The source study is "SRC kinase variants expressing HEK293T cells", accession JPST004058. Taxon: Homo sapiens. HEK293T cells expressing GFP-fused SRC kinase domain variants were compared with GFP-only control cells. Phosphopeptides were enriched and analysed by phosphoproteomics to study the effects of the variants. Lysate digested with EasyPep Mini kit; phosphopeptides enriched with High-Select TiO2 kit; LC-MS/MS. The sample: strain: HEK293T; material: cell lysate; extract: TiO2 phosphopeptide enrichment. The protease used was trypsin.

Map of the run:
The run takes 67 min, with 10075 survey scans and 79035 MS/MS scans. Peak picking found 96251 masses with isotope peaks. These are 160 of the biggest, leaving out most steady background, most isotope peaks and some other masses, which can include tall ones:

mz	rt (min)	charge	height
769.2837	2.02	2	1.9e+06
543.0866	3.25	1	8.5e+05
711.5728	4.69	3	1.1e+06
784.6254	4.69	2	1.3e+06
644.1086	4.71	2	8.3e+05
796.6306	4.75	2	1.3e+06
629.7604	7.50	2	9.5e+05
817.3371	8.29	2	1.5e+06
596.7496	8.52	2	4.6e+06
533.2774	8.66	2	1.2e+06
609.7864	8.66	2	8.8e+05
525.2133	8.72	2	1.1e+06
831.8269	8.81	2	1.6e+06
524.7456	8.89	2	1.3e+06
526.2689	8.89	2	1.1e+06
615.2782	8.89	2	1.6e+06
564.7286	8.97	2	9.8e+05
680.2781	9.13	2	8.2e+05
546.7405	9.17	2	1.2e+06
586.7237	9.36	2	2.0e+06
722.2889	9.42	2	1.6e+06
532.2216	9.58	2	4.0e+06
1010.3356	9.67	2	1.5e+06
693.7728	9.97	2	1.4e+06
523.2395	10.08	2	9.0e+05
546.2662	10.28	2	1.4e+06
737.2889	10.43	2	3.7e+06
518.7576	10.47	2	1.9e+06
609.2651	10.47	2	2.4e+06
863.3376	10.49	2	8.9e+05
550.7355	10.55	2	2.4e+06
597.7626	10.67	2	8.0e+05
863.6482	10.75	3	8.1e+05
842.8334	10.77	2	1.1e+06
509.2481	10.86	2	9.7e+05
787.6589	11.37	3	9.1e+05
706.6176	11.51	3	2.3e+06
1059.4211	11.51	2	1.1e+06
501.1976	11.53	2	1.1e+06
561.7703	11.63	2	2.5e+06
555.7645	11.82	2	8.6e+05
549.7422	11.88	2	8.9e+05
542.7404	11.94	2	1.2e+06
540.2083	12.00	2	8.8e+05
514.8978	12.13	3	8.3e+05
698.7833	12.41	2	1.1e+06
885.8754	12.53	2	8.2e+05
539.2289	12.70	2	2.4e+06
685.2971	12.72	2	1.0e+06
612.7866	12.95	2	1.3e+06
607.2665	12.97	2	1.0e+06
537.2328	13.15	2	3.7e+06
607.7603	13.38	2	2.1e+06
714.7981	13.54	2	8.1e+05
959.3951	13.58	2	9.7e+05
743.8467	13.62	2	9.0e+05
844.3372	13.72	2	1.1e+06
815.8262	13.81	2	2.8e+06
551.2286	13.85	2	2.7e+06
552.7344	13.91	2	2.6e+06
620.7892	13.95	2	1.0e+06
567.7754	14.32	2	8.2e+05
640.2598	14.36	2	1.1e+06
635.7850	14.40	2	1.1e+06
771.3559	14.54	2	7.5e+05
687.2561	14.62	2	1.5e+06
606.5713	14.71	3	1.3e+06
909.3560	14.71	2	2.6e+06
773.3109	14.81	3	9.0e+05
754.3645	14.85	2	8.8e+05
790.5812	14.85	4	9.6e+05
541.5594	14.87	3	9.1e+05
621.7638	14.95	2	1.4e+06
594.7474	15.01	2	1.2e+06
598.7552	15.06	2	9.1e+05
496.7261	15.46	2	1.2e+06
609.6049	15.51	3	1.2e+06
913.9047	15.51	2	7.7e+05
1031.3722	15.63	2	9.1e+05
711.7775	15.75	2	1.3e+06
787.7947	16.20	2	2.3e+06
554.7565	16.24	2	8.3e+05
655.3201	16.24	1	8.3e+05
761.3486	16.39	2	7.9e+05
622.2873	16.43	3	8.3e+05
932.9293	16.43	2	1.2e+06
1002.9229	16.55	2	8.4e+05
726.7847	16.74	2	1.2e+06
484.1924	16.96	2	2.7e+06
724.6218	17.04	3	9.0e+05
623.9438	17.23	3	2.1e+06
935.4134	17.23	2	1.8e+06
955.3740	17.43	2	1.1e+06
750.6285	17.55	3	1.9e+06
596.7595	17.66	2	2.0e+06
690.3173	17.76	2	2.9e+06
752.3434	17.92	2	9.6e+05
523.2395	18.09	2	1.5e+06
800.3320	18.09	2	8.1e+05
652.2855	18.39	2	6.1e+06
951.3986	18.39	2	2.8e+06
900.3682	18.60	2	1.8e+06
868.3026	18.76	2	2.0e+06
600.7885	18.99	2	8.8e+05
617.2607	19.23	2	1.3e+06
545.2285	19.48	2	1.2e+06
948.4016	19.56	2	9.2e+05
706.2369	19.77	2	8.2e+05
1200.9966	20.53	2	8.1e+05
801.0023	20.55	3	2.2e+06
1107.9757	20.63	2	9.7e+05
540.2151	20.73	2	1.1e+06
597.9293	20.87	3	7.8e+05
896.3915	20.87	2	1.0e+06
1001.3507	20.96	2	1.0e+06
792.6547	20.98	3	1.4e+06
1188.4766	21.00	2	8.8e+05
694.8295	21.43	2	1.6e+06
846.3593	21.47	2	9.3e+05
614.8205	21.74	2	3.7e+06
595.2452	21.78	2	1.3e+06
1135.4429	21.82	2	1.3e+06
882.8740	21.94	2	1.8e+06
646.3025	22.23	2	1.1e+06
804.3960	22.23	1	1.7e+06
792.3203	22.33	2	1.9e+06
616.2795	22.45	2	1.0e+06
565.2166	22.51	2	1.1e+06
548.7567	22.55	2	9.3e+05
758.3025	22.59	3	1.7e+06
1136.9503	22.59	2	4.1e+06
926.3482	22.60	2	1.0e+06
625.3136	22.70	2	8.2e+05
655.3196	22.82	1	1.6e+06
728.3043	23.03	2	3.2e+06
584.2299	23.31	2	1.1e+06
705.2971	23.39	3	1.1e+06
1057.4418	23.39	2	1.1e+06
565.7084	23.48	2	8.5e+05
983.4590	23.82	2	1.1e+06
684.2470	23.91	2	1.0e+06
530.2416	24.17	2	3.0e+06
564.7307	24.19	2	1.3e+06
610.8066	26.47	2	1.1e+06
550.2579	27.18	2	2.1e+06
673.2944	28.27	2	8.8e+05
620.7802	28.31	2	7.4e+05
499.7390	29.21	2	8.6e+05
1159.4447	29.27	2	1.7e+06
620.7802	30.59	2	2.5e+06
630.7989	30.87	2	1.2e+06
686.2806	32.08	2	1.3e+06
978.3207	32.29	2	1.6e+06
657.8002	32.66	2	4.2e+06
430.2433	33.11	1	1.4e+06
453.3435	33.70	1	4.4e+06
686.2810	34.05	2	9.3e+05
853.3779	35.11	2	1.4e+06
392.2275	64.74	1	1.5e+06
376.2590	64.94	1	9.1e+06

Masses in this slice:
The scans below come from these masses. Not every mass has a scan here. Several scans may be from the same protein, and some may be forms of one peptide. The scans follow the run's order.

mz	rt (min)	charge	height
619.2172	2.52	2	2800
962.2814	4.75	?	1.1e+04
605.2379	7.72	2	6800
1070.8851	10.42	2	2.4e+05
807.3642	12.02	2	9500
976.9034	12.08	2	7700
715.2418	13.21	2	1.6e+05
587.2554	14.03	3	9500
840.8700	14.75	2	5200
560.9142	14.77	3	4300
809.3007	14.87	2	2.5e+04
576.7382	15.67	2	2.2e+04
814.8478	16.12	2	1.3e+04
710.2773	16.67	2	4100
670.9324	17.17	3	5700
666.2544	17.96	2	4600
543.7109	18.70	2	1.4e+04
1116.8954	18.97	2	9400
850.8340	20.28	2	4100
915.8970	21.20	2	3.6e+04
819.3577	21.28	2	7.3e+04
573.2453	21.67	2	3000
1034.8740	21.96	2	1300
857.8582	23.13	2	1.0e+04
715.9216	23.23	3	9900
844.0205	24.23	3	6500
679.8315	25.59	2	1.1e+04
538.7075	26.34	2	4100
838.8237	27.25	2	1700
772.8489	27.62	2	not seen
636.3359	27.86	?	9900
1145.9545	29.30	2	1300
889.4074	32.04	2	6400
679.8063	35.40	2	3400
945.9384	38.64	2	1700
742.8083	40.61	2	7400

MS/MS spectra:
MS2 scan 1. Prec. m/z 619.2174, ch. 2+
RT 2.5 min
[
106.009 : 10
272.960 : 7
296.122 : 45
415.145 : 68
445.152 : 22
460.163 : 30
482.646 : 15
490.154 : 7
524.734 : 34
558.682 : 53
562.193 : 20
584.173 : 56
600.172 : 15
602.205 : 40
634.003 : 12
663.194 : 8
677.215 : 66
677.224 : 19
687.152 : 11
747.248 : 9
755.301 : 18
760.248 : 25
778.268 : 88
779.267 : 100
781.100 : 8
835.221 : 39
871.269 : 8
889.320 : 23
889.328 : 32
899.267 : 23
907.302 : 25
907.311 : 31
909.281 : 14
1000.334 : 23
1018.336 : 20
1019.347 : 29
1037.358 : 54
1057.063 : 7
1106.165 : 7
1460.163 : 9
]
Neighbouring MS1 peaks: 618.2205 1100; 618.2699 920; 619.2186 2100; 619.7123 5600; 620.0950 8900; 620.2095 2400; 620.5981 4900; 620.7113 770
Best candidate: SNEETDDY[Phospho]GK
Conf.: 0.90
Not ruled out: none
Peaks accounted for:
778.27	y6
677.22	y5
907.31	y7
445.15	y7-H2O²⁺
1018.34	y8-H2O
562.19	y4

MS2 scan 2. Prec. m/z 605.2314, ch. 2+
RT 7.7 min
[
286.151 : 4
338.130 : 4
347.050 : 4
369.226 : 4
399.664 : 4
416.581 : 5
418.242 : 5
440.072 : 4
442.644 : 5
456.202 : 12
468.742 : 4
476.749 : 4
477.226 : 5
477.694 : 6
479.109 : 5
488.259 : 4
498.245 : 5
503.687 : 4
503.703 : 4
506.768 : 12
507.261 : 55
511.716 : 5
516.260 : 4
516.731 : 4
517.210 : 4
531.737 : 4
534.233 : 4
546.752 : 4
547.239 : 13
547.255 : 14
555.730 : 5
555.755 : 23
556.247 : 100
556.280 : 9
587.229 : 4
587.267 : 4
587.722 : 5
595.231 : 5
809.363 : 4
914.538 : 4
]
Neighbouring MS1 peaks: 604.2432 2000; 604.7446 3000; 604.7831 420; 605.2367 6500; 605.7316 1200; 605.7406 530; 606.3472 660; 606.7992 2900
Best candidate: AES[Phospho]KES[Phospho]VGSR
Conf.: 0.55
Not ruled out: none
Peaks accounted for:
556.25	precursor-H3PO4²⁺
456.20	y8-H3PO4²⁺
418.24	y4

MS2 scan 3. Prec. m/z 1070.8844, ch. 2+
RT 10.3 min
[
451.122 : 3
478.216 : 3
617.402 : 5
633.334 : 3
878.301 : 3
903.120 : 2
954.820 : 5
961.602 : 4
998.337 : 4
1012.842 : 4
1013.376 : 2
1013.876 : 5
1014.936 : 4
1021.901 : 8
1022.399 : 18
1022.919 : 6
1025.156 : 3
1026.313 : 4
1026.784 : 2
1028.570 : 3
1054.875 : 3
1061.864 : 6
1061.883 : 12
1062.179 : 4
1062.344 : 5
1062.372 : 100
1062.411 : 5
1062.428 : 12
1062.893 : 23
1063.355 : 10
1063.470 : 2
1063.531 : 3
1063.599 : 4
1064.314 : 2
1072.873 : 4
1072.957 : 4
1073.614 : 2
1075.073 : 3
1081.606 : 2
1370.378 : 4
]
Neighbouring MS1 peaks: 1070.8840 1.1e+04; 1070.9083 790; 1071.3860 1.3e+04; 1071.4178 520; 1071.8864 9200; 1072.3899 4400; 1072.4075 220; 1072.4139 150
Best candidate: not identified

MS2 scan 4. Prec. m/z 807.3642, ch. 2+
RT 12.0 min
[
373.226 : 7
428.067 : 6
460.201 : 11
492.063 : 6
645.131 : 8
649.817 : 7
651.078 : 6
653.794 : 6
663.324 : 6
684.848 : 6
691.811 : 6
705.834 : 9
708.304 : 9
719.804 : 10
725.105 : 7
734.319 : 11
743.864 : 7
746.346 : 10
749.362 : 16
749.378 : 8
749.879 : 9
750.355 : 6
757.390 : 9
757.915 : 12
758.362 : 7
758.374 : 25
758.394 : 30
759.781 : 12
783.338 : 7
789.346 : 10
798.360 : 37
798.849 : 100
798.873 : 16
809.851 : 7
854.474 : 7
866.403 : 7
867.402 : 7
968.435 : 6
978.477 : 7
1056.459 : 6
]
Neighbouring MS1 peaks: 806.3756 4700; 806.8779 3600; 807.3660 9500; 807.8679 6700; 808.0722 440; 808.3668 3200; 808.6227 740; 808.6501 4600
Best candidate: QTETSVNASRS[Phospho]PEK
Conf.: 0.75
Not ruled out: QTETSVNAS[Phospho]RSPEK (0.15)
Localization is not certain.
Peaks accounted for (first sequence):
798.85	precursor-NH3²⁺
798.36	precursor-H2O²⁺
758.37	precursor-H3PO4²⁺
460.20	b4
734.32	b13²⁺
783.34	y6
968.44	y8

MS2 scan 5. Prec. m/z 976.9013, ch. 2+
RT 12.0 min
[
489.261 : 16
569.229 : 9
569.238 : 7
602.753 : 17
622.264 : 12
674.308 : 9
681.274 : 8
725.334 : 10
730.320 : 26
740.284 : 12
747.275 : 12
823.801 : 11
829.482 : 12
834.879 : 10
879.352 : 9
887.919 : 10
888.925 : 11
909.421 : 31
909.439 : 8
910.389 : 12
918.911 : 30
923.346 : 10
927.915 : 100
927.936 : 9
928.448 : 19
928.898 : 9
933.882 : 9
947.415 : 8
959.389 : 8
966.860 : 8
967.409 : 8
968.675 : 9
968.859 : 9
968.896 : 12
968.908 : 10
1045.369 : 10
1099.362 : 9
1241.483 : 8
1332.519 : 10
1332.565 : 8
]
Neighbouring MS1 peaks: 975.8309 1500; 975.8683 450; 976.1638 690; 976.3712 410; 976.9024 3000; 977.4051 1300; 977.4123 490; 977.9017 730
Best candidate: SS[Phospho]PAAKPGST[Phospho]PSRPSS[Phospho]AK
Conf.: 0.10
Not ruled out: SS[Phospho]PAAKPGST[Phospho]PSRPS[Phospho]SAK (0.10); S[Phospho]SPAAKPGST[Phospho]PSRPSS[Phospho]AK (0.10); S[Phospho]SPAAKPGST[Phospho]PSRPS[Phospho]SAK (0.10)
Localization is not certain.
Peaks accounted for (first sequence):
927.92	precursor-H3PO4²⁺
909.42	y8
730.32	y13²⁺
622.26	b6
725.33	y6
569.23	y5

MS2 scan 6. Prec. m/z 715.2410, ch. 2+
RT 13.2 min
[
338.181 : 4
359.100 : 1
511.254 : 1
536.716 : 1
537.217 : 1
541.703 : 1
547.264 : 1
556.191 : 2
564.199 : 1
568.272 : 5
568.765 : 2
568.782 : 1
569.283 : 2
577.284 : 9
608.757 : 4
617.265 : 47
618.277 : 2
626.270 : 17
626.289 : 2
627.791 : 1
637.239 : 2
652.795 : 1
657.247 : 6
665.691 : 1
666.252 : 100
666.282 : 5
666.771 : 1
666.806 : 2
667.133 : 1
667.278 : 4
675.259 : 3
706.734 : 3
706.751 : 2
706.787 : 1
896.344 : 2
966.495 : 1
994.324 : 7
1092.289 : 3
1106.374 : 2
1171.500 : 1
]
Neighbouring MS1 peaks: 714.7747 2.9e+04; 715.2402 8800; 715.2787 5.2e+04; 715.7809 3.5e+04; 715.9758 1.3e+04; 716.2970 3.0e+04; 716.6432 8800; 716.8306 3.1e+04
Best candidate: unidentified

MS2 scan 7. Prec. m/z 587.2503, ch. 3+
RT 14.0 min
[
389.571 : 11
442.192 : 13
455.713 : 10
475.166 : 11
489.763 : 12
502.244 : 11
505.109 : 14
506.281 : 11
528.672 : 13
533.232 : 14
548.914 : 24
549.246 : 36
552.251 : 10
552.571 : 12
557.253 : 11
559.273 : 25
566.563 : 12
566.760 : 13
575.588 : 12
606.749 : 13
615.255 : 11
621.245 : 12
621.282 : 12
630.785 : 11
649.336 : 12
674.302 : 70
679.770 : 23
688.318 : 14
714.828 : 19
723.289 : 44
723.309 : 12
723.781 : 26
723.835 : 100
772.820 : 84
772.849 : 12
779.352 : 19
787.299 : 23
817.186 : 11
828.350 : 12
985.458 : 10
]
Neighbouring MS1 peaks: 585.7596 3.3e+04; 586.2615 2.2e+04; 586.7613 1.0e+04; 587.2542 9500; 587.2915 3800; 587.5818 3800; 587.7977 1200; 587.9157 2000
Best candidate: SQVSEEEGKEVES[Phospho]DK
Conf.: 0.90
Not ruled out: none
Peaks accounted for:
723.84	y13-H3PO4²⁺
772.82	y13²⁺
674.30	y12-H3PO4²⁺
723.29	y12²⁺
559.27	y5-H3PO4
679.77	y11²⁺
688.32	y6-H3PO4
828.35	b8-H2O
630.79	y11-H3PO4²⁺
475.17	internal-SEEE
615.26	y10²⁺
552.25	b10²⁺

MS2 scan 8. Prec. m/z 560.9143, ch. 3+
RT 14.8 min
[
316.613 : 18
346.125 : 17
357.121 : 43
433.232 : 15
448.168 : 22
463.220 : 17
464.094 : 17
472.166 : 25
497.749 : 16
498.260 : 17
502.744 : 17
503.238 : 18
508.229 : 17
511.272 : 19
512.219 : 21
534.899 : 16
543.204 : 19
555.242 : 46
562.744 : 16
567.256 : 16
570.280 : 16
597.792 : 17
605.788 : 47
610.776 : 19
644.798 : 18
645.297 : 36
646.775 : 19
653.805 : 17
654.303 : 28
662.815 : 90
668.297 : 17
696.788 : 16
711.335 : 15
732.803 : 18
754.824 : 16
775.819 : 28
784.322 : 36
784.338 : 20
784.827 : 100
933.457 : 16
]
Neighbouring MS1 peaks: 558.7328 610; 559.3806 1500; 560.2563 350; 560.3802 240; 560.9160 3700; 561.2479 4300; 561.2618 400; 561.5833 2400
Best candidate: LY[Phospho]NSEESRPYTNK
Conf.: 0.90
Not ruled out: none
Peaks accounted for:
662.82	y11²⁺
605.79	y10²⁺
555.24	precursor-NH3³⁺
357.12	b2
784.32	y12²⁺
775.82	y12-NH3²⁺
654.30	y11-NH3²⁺
346.13	internal-SEE
653.81	y11-H2O²⁺
497.75	y8²⁺
433.23	y7²⁺

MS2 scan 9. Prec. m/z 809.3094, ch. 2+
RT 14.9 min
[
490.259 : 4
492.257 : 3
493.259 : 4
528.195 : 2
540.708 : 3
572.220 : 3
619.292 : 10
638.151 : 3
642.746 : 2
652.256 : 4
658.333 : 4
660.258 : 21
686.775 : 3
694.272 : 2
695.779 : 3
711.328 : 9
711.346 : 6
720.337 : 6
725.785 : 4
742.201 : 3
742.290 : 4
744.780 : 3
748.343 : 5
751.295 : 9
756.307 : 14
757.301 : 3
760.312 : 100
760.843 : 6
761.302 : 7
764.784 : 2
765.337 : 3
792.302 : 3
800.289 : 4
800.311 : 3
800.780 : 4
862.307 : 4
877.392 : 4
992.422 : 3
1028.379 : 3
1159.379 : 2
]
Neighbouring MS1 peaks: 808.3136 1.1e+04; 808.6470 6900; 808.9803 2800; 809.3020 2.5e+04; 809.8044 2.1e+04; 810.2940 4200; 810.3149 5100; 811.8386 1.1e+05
Best candidate: SGSY[Phospho]SGRSPS[Phospho]PYGR
Conf.: 0.25
Not ruled out: SGSYSGRS[Phospho]PS[Phospho]PYGR (0.15); S[Phospho]GSYSGRSPS[Phospho]PYGR (0.05)
Localization is not certain.
Peaks accounted for (first sequence):
760.31	precursor-H3PO4²⁺
756.31	y6
862.31	b8
658.33	y6-H3PO4
800.78	precursor-NH3²⁺
800.31	precursor-H2O²⁺
492.26	y4
1028.38	b10-H3PO4

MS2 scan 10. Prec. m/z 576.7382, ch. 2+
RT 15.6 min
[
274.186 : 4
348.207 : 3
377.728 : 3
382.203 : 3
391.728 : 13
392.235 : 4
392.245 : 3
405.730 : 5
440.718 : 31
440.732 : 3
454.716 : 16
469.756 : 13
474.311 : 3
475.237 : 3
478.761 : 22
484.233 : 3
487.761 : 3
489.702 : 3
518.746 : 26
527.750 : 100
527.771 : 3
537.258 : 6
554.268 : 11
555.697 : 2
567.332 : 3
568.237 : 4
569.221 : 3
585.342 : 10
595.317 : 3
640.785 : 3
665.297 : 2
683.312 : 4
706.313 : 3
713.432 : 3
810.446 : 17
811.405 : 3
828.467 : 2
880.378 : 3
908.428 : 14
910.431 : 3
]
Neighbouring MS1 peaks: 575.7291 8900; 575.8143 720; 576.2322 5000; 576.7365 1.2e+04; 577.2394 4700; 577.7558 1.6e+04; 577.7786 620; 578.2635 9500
Best candidate: SSS[Phospho]KES[Phospho]LVR
Conf.: 0.95
Not ruled out: none
Peaks accounted for:
527.75	precursor-H3PO4²⁺
440.72	y7-H3PO4²⁺
554.27	y4
274.19	y2
683.31	y5
484.23	y8-H3PO4²⁺
880.38	b8-H3PO4
713.43	y6-H3PO4
811.41	y6
489.70	y7²⁺
665.30	y5-H2O

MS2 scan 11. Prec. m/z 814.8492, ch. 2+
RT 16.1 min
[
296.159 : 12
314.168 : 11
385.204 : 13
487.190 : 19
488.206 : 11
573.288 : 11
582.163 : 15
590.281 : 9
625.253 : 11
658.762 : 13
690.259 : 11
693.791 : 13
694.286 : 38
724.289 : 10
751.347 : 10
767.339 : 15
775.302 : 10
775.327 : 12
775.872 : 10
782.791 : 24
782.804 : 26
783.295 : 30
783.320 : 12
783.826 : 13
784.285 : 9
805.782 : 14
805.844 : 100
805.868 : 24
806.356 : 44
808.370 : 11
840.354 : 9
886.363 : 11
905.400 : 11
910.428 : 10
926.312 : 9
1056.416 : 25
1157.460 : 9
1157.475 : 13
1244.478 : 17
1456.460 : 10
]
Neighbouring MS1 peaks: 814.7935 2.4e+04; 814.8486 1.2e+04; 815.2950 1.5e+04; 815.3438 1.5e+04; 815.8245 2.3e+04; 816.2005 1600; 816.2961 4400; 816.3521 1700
Best candidate: ELAASTSEDTHPY[Phospho]K
Conf.: 0.90
Not ruled out: none
Peaks accounted for:
805.84	precursor-H2O²⁺
1056.42	y8
487.19	y3
1244.48	y10
693.79	y12²⁺
385.20	b4
296.16	b3-H2O
314.17	b3
886.36	b9-H2O
573.29	b6
1157.46	y9

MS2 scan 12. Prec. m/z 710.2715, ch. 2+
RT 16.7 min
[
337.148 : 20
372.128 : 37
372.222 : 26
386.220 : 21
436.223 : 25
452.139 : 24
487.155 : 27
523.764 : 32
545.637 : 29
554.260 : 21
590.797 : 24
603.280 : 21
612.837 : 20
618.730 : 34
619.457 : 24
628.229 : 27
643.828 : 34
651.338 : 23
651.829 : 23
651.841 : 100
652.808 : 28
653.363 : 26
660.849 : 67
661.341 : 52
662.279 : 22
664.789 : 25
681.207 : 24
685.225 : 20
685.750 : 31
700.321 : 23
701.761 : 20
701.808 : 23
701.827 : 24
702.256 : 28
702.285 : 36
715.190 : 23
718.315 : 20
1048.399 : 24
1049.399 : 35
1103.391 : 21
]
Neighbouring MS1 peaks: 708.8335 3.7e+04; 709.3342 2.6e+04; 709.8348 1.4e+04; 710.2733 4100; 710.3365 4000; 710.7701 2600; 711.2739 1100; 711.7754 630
Best candidate: Y[Phospho]KDES[Phospho]DYALR
Conf.: 0.70
Not ruled out: Y[Phospho]KDESDY[Phospho]ALR (0.20)
Localization is not certain.
Peaks accounted for (first sequence):
372.13	b2
487.16	b3
1048.40	y8
685.23	b5-H3PO4
701.76	precursor-NH3²⁺

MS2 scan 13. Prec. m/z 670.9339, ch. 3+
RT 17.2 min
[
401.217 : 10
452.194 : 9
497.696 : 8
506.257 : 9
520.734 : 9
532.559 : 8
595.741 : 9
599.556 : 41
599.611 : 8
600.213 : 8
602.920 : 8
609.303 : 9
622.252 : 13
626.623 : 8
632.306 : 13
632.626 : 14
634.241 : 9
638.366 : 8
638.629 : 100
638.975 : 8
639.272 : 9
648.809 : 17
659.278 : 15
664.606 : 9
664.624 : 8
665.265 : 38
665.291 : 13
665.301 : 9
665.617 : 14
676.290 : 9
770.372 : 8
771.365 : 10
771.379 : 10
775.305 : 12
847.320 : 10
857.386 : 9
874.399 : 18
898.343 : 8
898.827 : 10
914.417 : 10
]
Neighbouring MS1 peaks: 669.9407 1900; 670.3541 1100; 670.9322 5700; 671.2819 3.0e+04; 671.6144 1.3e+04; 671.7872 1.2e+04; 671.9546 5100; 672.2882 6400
Best candidate: LTHFDHY[Phospho]NQY[Phospho]EQQK
Conf.: 0.60
Not ruled out: none
Peaks accounted for:
599.56	y12³⁺
665.27	precursor-NH3³⁺
775.31	y5
898.83	y12²⁺
497.70	b7²⁺

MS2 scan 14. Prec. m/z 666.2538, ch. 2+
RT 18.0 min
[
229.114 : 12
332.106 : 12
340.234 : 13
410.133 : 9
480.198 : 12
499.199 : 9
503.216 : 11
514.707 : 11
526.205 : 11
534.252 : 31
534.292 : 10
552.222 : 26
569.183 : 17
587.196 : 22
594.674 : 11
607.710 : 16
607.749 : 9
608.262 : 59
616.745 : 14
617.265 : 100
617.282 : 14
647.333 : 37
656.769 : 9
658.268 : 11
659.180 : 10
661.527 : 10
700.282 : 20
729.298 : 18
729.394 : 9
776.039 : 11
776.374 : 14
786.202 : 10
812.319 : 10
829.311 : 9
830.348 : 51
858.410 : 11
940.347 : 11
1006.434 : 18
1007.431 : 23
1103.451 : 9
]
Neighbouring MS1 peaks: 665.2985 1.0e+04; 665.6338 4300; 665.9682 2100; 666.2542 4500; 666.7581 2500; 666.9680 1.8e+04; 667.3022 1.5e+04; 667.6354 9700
Best candidate: S[Phospho]SADDEIEETR
Conf.: 0.75
Not ruled out: SS[Phospho]ADDEIEETR (0.25)
Localization is not certain.
Peaks accounted for (first sequence):
617.27	precursor-H3PO4²⁺
647.33	y5
534.25	y4
587.20	b6-H3PO4
700.28	b7-H3PO4
1006.43	y8
776.37	y6
829.31	b8-H3PO4

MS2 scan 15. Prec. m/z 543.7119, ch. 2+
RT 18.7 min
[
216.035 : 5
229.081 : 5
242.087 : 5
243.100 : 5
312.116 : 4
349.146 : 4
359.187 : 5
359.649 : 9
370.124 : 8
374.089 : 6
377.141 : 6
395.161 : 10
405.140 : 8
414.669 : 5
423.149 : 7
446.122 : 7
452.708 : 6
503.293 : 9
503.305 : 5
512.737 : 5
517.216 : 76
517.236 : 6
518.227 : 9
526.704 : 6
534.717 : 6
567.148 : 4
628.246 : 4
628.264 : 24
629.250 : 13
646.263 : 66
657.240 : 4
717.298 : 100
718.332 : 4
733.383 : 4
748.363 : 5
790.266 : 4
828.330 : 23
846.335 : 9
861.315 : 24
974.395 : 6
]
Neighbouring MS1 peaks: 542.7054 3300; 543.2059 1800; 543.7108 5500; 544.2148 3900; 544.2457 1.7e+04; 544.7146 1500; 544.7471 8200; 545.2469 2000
Best candidate: [Gln->pyro-Glu]-QEEAEY[Phospho]VR
Conf.: 0.99
Not ruled out: none
Peaks accounted for:
717.30	y5
517.22	y3
646.26	y4
828.33	y6-H2O
846.34	y6
370.12	b3
423.15	b4-H2O
414.67	y6-H2O²⁺
628.25	y4-H2O

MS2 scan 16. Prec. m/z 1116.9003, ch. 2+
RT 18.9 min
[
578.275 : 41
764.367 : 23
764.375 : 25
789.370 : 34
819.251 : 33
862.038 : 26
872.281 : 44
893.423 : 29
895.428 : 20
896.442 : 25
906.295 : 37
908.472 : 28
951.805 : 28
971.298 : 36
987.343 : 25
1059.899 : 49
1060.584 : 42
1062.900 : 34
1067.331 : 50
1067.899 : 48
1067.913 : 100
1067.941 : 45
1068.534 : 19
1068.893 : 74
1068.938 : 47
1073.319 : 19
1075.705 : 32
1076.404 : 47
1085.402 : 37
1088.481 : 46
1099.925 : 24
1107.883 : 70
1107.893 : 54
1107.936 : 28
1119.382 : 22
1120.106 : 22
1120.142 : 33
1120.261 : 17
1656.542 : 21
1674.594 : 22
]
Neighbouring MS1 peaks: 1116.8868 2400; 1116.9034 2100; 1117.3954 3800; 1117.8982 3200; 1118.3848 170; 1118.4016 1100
Best candidate: M[Oxidation]LAES[Phospho]DES[Phospho]GDEESVSQTDK
Conf.: 0.85
Not ruled out: none
Peaks accounted for:
1107.88	precursor-H2O²⁺
1067.90	precursor-H3PO4²⁺
872.28	b7
578.28	y5
893.42	y8
764.38	y7
1674.59	y15-H3PO4

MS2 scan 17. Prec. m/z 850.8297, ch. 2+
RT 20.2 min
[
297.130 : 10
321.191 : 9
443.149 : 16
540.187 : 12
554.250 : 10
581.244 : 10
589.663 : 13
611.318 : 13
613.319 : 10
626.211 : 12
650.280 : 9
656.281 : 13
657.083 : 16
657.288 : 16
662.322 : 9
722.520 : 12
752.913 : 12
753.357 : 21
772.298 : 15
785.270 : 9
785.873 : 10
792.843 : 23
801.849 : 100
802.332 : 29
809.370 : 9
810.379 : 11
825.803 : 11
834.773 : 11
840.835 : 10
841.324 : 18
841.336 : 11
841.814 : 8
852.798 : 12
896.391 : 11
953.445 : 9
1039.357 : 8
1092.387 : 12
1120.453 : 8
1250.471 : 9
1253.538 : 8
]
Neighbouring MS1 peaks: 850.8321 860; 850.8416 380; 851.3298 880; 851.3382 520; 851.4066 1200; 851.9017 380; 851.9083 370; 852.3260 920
Best candidate: ASS[Phospho]RVS[Phospho]GSFPEDSSK
Conf.: 0.30
Not ruled out: AS[Phospho]SRVS[Phospho]GSFPEDSSK (0.30); ASS[Phospho]RVSGS[Phospho]FPEDSSK (0.10); AS[Phospho]SRVSGS[Phospho]FPEDSSK (0.10)
Localization is not certain.
Peaks accounted for (first sequence):
801.85	precursor-H3PO4²⁺
896.39	y8
581.24	b5
809.37	y7
841.81	precursor-H2O²⁺
1039.36	b9

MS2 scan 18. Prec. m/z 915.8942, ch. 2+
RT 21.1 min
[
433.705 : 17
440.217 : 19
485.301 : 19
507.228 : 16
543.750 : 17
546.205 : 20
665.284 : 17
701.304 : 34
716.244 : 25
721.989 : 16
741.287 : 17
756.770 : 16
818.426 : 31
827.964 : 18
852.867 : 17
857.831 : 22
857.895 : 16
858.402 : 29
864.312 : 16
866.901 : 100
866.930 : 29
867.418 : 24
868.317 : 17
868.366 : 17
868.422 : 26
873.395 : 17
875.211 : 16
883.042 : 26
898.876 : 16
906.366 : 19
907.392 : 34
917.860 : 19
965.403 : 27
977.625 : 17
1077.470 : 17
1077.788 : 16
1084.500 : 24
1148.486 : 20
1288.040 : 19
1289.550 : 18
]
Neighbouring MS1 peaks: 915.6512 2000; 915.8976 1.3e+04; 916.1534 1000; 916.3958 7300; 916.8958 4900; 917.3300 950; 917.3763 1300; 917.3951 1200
Best candidate: RVTNDIS[Phospho]PESS[Phospho]PGVGR
Conf.: 0.40
Not ruled out: RVTNDIS[Phospho]PES[Phospho]SPGVGR (0.15)
Localization is not certain.
Peaks accounted for (first sequence):
866.90	precursor-H3PO4²⁺
907.39	precursor-NH3²⁺
965.40	y9
868.42	y9-H3PO4 M+1
867.42	y9-H3PO4
868.37	y8

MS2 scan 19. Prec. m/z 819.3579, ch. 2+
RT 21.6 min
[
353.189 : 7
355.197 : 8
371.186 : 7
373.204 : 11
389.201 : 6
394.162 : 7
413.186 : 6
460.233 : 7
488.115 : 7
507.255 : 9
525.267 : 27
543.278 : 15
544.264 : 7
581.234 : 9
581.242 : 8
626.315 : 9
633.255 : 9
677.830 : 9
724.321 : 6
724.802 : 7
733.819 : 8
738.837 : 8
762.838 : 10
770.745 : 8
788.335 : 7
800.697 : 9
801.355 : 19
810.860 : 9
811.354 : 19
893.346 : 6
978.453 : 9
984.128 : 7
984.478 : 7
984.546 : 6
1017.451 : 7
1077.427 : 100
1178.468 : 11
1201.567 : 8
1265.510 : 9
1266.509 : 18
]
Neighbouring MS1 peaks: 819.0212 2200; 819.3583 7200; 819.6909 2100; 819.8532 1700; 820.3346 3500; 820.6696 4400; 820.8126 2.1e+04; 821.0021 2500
Best candidate: ATSISTPSDSY[Phospho]SSVR
Conf.: 0.85
Not ruled out: none
Peaks accounted for:
1077.43	y9
543.28	b6-H2O
373.20	b4
1178.47	y10
581.23	y10-NH3²⁺
633.26	y11²⁺
1265.51	y11
355.20	b4-H2O
460.23	b5
724.80	y13-NH3²⁺
389.20	internal-TSIS
724.32	y13-H2O²⁺
893.35	y7

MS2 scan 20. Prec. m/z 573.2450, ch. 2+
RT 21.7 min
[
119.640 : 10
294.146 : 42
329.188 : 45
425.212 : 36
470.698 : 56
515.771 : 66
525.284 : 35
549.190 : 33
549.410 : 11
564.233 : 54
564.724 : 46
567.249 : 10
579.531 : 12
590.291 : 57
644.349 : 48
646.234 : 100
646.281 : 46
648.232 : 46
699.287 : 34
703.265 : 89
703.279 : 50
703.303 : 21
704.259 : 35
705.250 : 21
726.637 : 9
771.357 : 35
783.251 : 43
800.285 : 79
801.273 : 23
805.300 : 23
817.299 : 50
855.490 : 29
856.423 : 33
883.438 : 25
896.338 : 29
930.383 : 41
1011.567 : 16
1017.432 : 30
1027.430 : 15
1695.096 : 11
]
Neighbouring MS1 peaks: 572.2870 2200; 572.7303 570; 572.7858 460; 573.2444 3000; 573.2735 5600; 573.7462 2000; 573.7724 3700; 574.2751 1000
Best candidate: QSLNGPY[Phospho]MR
Conf.: 0.99
Not ruled out: none
Peaks accounted for:
646.23	y4
703.27	y5
800.29	y6-NH3
564.23	precursor-H2O²⁺
817.30	y6
564.72	precursor-NH3²⁺
329.19	b3
930.38	y7
425.21	b4-H2O
549.19	y3
1017.43	y8

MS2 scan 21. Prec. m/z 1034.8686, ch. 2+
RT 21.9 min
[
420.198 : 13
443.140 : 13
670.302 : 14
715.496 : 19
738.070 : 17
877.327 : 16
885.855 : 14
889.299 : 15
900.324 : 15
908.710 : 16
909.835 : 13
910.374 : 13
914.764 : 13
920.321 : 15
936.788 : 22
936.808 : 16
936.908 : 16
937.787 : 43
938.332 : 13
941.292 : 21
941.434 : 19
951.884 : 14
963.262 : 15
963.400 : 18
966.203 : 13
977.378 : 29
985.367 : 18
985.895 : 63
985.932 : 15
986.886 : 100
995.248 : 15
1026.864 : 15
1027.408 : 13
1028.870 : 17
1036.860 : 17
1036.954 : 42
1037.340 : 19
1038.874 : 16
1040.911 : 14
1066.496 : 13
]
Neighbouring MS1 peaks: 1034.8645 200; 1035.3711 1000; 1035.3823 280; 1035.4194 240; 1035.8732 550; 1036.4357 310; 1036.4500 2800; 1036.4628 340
Best candidate: NKAS[Phospho]ESSEQDY[Phospho]YSNMR
Conf.: 0.10
Not ruled out: NKASESS[Phospho]EQDY[Phospho]YSNMR (0.10); NKASES[Phospho]SEQDY[Phospho]YSNMR (0.05); NKASESSEQDY[Phospho]YS[Phospho]NMR (0.05)
Localization is not certain.
Peaks accounted for (first sequence):
985.90	precursor-H3PO4²⁺
670.30	y5
420.20	y3

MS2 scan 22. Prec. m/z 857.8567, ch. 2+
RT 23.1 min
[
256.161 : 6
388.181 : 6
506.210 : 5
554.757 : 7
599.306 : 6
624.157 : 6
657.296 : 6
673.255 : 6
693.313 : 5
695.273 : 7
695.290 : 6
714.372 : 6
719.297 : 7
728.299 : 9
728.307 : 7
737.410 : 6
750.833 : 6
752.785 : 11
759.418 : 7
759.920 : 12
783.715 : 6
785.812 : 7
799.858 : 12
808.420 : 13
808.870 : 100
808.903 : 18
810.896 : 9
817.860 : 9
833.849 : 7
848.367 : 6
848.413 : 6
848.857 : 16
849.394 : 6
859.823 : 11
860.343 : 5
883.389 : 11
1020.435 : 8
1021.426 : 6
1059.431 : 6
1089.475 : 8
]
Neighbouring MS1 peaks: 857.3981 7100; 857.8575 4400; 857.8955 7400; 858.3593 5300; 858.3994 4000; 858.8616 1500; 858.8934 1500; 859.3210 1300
Best candidate: LPSSET[Phospho]HPEESMYK
Conf.: 0.35
Not ruled out: LPS[Phospho]SETHPEESMYK (0.30); LPSS[Phospho]ETHPEESMYK (0.25)
Localization is not certain.
Peaks accounted for (first sequence):
808.87	precursor-H3PO4²⁺
848.86	precursor-H2O²⁺
752.79	y12²⁺
883.39	y7
1020.44	y8
1089.48	b10-H3PO4
695.27	b6
657.30	y5

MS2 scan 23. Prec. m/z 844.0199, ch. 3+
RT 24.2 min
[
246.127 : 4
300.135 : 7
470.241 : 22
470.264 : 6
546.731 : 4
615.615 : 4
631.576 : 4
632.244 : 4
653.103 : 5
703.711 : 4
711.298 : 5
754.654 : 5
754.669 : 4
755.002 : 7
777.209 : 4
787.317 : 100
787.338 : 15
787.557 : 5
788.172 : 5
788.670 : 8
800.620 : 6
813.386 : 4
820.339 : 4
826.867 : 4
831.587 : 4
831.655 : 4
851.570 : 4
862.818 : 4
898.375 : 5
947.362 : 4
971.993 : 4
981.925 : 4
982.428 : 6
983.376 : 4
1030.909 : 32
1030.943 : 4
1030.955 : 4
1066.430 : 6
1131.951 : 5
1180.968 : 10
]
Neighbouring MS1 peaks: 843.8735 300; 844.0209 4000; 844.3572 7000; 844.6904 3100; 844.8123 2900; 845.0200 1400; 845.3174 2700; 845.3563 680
Best candidate: AVPMAPAPAS[Phospho]PGSSNDSSARS[Phospho]QER
Conf.: 0.10
Not ruled out: AVPMAPAPAS[Phospho]PGSSNDSS[Phospho]ARSQER (0.05); AVPMAPAPAS[Phospho]PGSSNDS[Phospho]SARSQER (0.05); AVPMAPAPAS[Phospho]PGSS[Phospho]NDSSARSQER (0.05)
Localization is not certain.
Peaks accounted for (first sequence):
787.32	y22³⁺
1030.91	y19²⁺
470.24	b5
982.43	y19-H3PO4²⁺ M+1
1066.43	y20²⁺
1131.95	y21²⁺
981.93	y19-H3PO4²⁺
820.34	y23³⁺
862.82	y15²⁺

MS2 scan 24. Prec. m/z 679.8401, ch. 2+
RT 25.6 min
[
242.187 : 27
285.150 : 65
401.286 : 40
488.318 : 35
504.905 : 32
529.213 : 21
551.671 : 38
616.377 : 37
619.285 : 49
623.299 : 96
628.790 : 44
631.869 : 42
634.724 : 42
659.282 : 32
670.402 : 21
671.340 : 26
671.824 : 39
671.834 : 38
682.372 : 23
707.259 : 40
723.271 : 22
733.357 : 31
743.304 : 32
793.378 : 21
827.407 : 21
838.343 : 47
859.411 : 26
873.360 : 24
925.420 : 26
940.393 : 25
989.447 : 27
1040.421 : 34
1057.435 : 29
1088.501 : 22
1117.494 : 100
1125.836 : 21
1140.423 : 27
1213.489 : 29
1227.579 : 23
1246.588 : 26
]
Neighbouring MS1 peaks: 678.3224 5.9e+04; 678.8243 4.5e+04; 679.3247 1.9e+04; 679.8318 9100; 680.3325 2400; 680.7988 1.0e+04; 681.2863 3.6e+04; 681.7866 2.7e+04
Best candidate: LKEEY[Phospho]QSLIR
Conf.: 0.99
Not ruled out: none
Peaks accounted for:
1117.49	y8
623.30	y9²⁺
401.29	y3
616.38	y5
488.32	y4
743.30	b5
242.19	b2
859.41	y6
940.39	b7-H2O
1227.58	y9-H2O

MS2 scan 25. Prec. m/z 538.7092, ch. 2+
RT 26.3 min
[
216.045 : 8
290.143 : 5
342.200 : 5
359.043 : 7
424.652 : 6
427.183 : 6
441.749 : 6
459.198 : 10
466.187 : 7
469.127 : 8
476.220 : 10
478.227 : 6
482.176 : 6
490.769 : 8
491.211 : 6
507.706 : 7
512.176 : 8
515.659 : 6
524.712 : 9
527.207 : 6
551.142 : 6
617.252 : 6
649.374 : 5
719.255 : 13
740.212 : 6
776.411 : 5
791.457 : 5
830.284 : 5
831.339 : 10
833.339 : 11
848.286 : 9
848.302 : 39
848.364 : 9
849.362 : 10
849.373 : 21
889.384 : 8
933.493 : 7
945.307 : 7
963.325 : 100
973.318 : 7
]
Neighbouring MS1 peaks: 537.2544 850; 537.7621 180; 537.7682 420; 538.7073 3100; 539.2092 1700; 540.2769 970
Best candidate: LDEY[Phospho]WDR
Conf.: 0.99
Not ruled out: none
Peaks accounted for:
963.33	y6
848.30	y5
719.26	y4
476.22	y3
459.20	y3-NH3
945.31	y6-H2O
424.65	y5²⁺
830.28	y5-H2O
290.14	y2

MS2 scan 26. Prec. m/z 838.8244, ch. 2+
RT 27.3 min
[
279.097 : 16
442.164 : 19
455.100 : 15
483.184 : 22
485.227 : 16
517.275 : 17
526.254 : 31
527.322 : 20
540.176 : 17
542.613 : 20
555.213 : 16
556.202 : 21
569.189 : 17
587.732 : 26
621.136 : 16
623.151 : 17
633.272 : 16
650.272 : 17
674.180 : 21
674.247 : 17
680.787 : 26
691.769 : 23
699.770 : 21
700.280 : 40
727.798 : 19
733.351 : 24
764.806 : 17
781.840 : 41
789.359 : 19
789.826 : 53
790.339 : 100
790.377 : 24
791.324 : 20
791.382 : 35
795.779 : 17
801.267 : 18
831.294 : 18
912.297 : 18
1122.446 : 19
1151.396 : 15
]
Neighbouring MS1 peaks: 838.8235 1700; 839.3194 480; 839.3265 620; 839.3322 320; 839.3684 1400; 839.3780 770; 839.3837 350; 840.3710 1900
Best candidate: YDYNS[Phospho]GEELESYK
Conf.: 0.70
Not ruled out: YDYNSGEELES[Phospho]YK (0.15)
Localization is not certain.
Peaks accounted for (first sequence):
789.83	precursor-H3PO4²⁺
526.25	y4
556.20	b4
699.77	y11²⁺
442.16	b3
279.10	b2
1151.40	b9

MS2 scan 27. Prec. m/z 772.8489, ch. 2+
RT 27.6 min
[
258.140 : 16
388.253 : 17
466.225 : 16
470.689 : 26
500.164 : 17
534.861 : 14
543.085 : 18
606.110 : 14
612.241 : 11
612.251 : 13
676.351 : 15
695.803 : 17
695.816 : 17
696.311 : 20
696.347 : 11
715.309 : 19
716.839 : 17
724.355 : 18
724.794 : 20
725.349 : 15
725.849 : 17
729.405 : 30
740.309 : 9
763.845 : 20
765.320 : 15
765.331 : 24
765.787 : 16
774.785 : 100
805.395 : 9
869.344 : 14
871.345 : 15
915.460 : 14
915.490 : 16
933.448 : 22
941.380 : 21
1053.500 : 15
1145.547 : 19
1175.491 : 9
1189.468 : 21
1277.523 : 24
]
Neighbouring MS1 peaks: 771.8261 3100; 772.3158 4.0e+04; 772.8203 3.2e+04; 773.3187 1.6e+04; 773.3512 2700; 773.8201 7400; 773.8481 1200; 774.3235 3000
Best candidate: PGLTY[Phospho]QEALESEK
Conf.: 0.80
Not ruled out: none
Peaks accounted for:
1277.52	y10
933.45	y8
763.85	precursor-H2O²⁺
715.31	y12-H2O²⁺
695.82	y11²⁺
258.14	y2-H2O
676.35	y6
869.34	b7
612.24	b5
740.31	b6
805.40	y7

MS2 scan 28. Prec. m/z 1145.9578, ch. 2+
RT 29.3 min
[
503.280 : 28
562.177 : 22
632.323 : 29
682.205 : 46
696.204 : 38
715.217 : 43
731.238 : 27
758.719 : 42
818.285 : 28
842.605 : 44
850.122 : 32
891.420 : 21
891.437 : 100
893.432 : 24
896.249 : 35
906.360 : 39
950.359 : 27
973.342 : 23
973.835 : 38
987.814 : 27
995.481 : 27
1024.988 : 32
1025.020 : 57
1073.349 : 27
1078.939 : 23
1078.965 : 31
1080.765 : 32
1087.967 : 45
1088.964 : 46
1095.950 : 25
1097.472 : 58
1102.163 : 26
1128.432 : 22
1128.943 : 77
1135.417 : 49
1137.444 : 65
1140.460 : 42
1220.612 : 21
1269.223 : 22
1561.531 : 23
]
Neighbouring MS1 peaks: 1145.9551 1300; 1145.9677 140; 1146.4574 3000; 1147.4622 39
Best candidate: ENEDENSSS[Phospho]TNLC[Carbamidomethyl]VEDLQK
Conf.: 0.40
Not ruled out: ENEDENSSST[Phospho]NLC[Carbamidomethyl]VEDLQK (0.25); ENEDENSS[Phospho]STNLC[Carbamidomethyl]VEDLQK (0.20)
Localization is not certain.
Peaks accounted for (first sequence):
1137.44	precursor-NH3²⁺
632.32	y5
503.28	y4
818.29	b7
731.24	b6
891.42	y7

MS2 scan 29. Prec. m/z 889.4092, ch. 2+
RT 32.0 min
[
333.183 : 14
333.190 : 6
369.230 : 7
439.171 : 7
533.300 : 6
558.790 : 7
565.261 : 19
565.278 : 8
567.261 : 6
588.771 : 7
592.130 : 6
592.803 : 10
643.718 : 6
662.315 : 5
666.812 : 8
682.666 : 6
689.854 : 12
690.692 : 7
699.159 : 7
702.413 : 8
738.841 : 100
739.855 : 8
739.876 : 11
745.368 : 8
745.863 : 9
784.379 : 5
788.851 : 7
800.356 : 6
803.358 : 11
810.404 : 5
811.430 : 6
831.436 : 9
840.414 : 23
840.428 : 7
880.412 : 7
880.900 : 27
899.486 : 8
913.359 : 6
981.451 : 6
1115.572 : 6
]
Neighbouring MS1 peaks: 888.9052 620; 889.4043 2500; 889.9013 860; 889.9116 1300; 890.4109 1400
Best candidate: ATEPPS[Phospho]PDAGELSLASR
Conf.: 0.90
Not ruled out: none
Peaks accounted for:
738.84	y14²⁺
880.90	precursor-NH3²⁺
840.41	precursor-H3PO4²⁺
565.26	b6-H3PO4
689.85	y14-H3PO4²⁺
803.36	y15²⁺
592.80	y12-H3PO4²⁺
880.41	precursor-H2O²⁺
533.30	y5
333.19	y3
1115.57	y11
662.32	b7-H3PO4

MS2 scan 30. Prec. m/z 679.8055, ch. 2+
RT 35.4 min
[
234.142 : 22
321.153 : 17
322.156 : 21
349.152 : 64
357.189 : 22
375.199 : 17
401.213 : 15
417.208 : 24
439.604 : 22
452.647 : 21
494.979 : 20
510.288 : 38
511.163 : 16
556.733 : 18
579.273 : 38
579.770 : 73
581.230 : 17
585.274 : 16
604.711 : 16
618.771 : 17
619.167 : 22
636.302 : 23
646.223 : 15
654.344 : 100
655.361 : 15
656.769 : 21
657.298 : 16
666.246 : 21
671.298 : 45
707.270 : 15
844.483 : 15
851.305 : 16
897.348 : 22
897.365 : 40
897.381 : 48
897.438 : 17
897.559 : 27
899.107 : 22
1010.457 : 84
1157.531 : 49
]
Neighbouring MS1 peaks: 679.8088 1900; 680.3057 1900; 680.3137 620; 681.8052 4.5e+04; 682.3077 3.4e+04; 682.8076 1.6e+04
Best candidate: SNFIY[Phospho]GSYLSK
Conf.: 0.99
Not ruled out: none
Peaks accounted for:
654.34	y6
1010.46	y8
349.15	b3
1157.53	y9
897.38	y7
671.30	precursor-NH3²⁺
579.27	y9²⁺
510.29	y4
234.14	y2
321.15	a3

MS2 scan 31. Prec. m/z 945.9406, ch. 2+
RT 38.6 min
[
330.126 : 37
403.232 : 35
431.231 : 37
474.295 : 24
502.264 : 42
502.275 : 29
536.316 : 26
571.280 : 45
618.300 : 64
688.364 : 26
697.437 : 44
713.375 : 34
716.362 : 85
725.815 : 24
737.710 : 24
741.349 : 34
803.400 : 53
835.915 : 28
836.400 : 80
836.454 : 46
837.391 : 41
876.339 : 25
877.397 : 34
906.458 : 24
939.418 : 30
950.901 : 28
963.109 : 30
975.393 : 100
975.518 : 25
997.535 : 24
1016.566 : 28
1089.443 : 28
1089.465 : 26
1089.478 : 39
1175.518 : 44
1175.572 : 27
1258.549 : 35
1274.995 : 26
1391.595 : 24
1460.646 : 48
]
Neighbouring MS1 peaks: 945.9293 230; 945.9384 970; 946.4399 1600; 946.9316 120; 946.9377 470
Best candidate: YGPIADVSIVY[Phospho]DQQSR
Conf.: 0.85
Not ruled out: none
Peaks accounted for:
975.39	y7
716.36	b7
803.40	b8
1460.65	y12
1175.52	y9
502.26	b5
431.23	b4
403.23	a4
876.34	y6
997.54	b10-H2O

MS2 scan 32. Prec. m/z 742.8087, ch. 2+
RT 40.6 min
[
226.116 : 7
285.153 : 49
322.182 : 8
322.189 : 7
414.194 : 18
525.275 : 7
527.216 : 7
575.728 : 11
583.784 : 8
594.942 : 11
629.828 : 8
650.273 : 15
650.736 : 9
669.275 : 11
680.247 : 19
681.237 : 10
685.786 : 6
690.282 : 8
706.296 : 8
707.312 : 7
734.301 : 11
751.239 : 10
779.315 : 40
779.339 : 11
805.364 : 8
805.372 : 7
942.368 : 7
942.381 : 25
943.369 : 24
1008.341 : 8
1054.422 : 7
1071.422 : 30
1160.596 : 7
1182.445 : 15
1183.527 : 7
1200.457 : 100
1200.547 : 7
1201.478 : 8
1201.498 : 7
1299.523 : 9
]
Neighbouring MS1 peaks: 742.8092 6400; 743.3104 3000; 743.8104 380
Best candidate: NAVEEYVY[Phospho]DFR
Conf.: 0.99
Not ruled out: none
Peaks accounted for:
1200.46	y8
285.15	b3
779.32	y5
1071.42	y7
942.38	y6
680.25	y4
414.19	b4
650.27	y9²⁺
1182.45	y8-H2O
734.30	precursor-NH3²⁺
1299.52	y9
706.30	b6
805.37	b7
527.22	y7-H2O²⁺
322.19	y2
685.79	y10²⁺

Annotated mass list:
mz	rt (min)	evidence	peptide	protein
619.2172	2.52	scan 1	SNEETDDY[Phospho]GK	CDK12
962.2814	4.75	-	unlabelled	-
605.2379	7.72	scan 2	AES[Phospho]KES[Phospho]VGSR (uncertain)	MAP1S, if the peptide is right
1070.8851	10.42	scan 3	unlabelled	-
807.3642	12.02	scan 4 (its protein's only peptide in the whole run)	QTETSVNASRS[Phospho]PEK (site uncertain)	MPHOSPH9 (rests on one peptide)
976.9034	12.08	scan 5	SS[Phospho]PAAKPGST[Phospho]PSRPSS[Phospho]AK (only a guess)	MAPRE2, if the peptide is right
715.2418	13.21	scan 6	unlabelled	-
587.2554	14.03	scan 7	SQVSEEEGKEVES[Phospho]DK	EPB41
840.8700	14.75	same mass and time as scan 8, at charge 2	LY[Phospho]NSEESRPYTNK	CDK12
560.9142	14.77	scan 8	LY[Phospho]NSEESRPYTNK	CDK12
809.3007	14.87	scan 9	SGSY[Phospho]SGRSPS[Phospho]PYGR (only a guess)	CDK12, if the peptide is right
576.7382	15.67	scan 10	SSS[Phospho]KES[Phospho]LVR	GOLGA4
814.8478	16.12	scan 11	ELAASTSEDTHPY[Phospho]K	CABIN1
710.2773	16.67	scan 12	Y[Phospho]KDES[Phospho]DYALR (site uncertain)	SPTY2D1
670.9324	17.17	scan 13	LTHFDHY[Phospho]NQY[Phospho]EQQK (uncertain)	CHD7, if the peptide is right
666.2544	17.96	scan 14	S[Phospho]SADDEIEETR (site uncertain)	NSRP1
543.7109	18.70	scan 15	[Gln->pyro-Glu]-QEEAEY[Phospho]VR	CRK
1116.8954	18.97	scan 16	M[Oxidation]LAES[Phospho]DES[Phospho]GDEESVSQTDK	OSBP
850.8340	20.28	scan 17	ASS[Phospho]RVS[Phospho]GSFPEDSSK (only a guess)	STX7, if the peptide is right
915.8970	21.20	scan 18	RVTNDIS[Phospho]PESS[Phospho]PGVGR (only a guess)	PCM1, if the peptide is right
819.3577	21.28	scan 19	ATSISTPSDSY[Phospho]SSVR	CEP192
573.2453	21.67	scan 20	QSLNGPY[Phospho]MR	KAT6A
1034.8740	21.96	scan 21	NKAS[Phospho]ESSEQDY[Phospho]YSNMR (only a guess)	RBM45, if the peptide is right
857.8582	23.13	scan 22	LPSSET[Phospho]HPEESMYK (site uncertain)	TBC1D16
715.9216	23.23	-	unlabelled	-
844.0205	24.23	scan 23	AVPMAPAPAS[Phospho]PGSSNDSSARS[Phospho]QER (only a guess)	MAP1S, if the peptide is right
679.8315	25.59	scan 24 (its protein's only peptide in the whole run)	LKEEY[Phospho]QSLIR	UFC1 (rests on one peptide)
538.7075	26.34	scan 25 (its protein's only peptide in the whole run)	LDEY[Phospho]WDR	WDR6 (rests on one peptide)
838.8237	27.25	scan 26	YDYNS[Phospho]GEELESYK (site uncertain)	STRAP
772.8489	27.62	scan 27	PGLTY[Phospho]QEALESEK (uncertain)	BAZ1A, if the peptide is right
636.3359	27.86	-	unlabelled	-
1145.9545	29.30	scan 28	ENEDENSSS[Phospho]TNLC[Carbamidomethyl]VEDLQK (site uncertain)	HELLS
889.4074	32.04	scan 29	ATEPPS[Phospho]PDAGELSLASR	SUPV3L1
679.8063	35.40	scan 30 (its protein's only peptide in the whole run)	SNFIY[Phospho]GSYLSK	ESCO1 (rests on one peptide)
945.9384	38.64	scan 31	YGPIADVSIVY[Phospho]DQQSR	TRA2B
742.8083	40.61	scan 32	NAVEEYVY[Phospho]DFR	HSPA4L

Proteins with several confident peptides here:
- Scans 1 and 8: 2 peptides of Cyclin-dependent kinase 12 (CDK12, Q9NYV4). These scans cover residues 154-163 and 883-895 of its 1490 residues. Scan 9 may belong here too.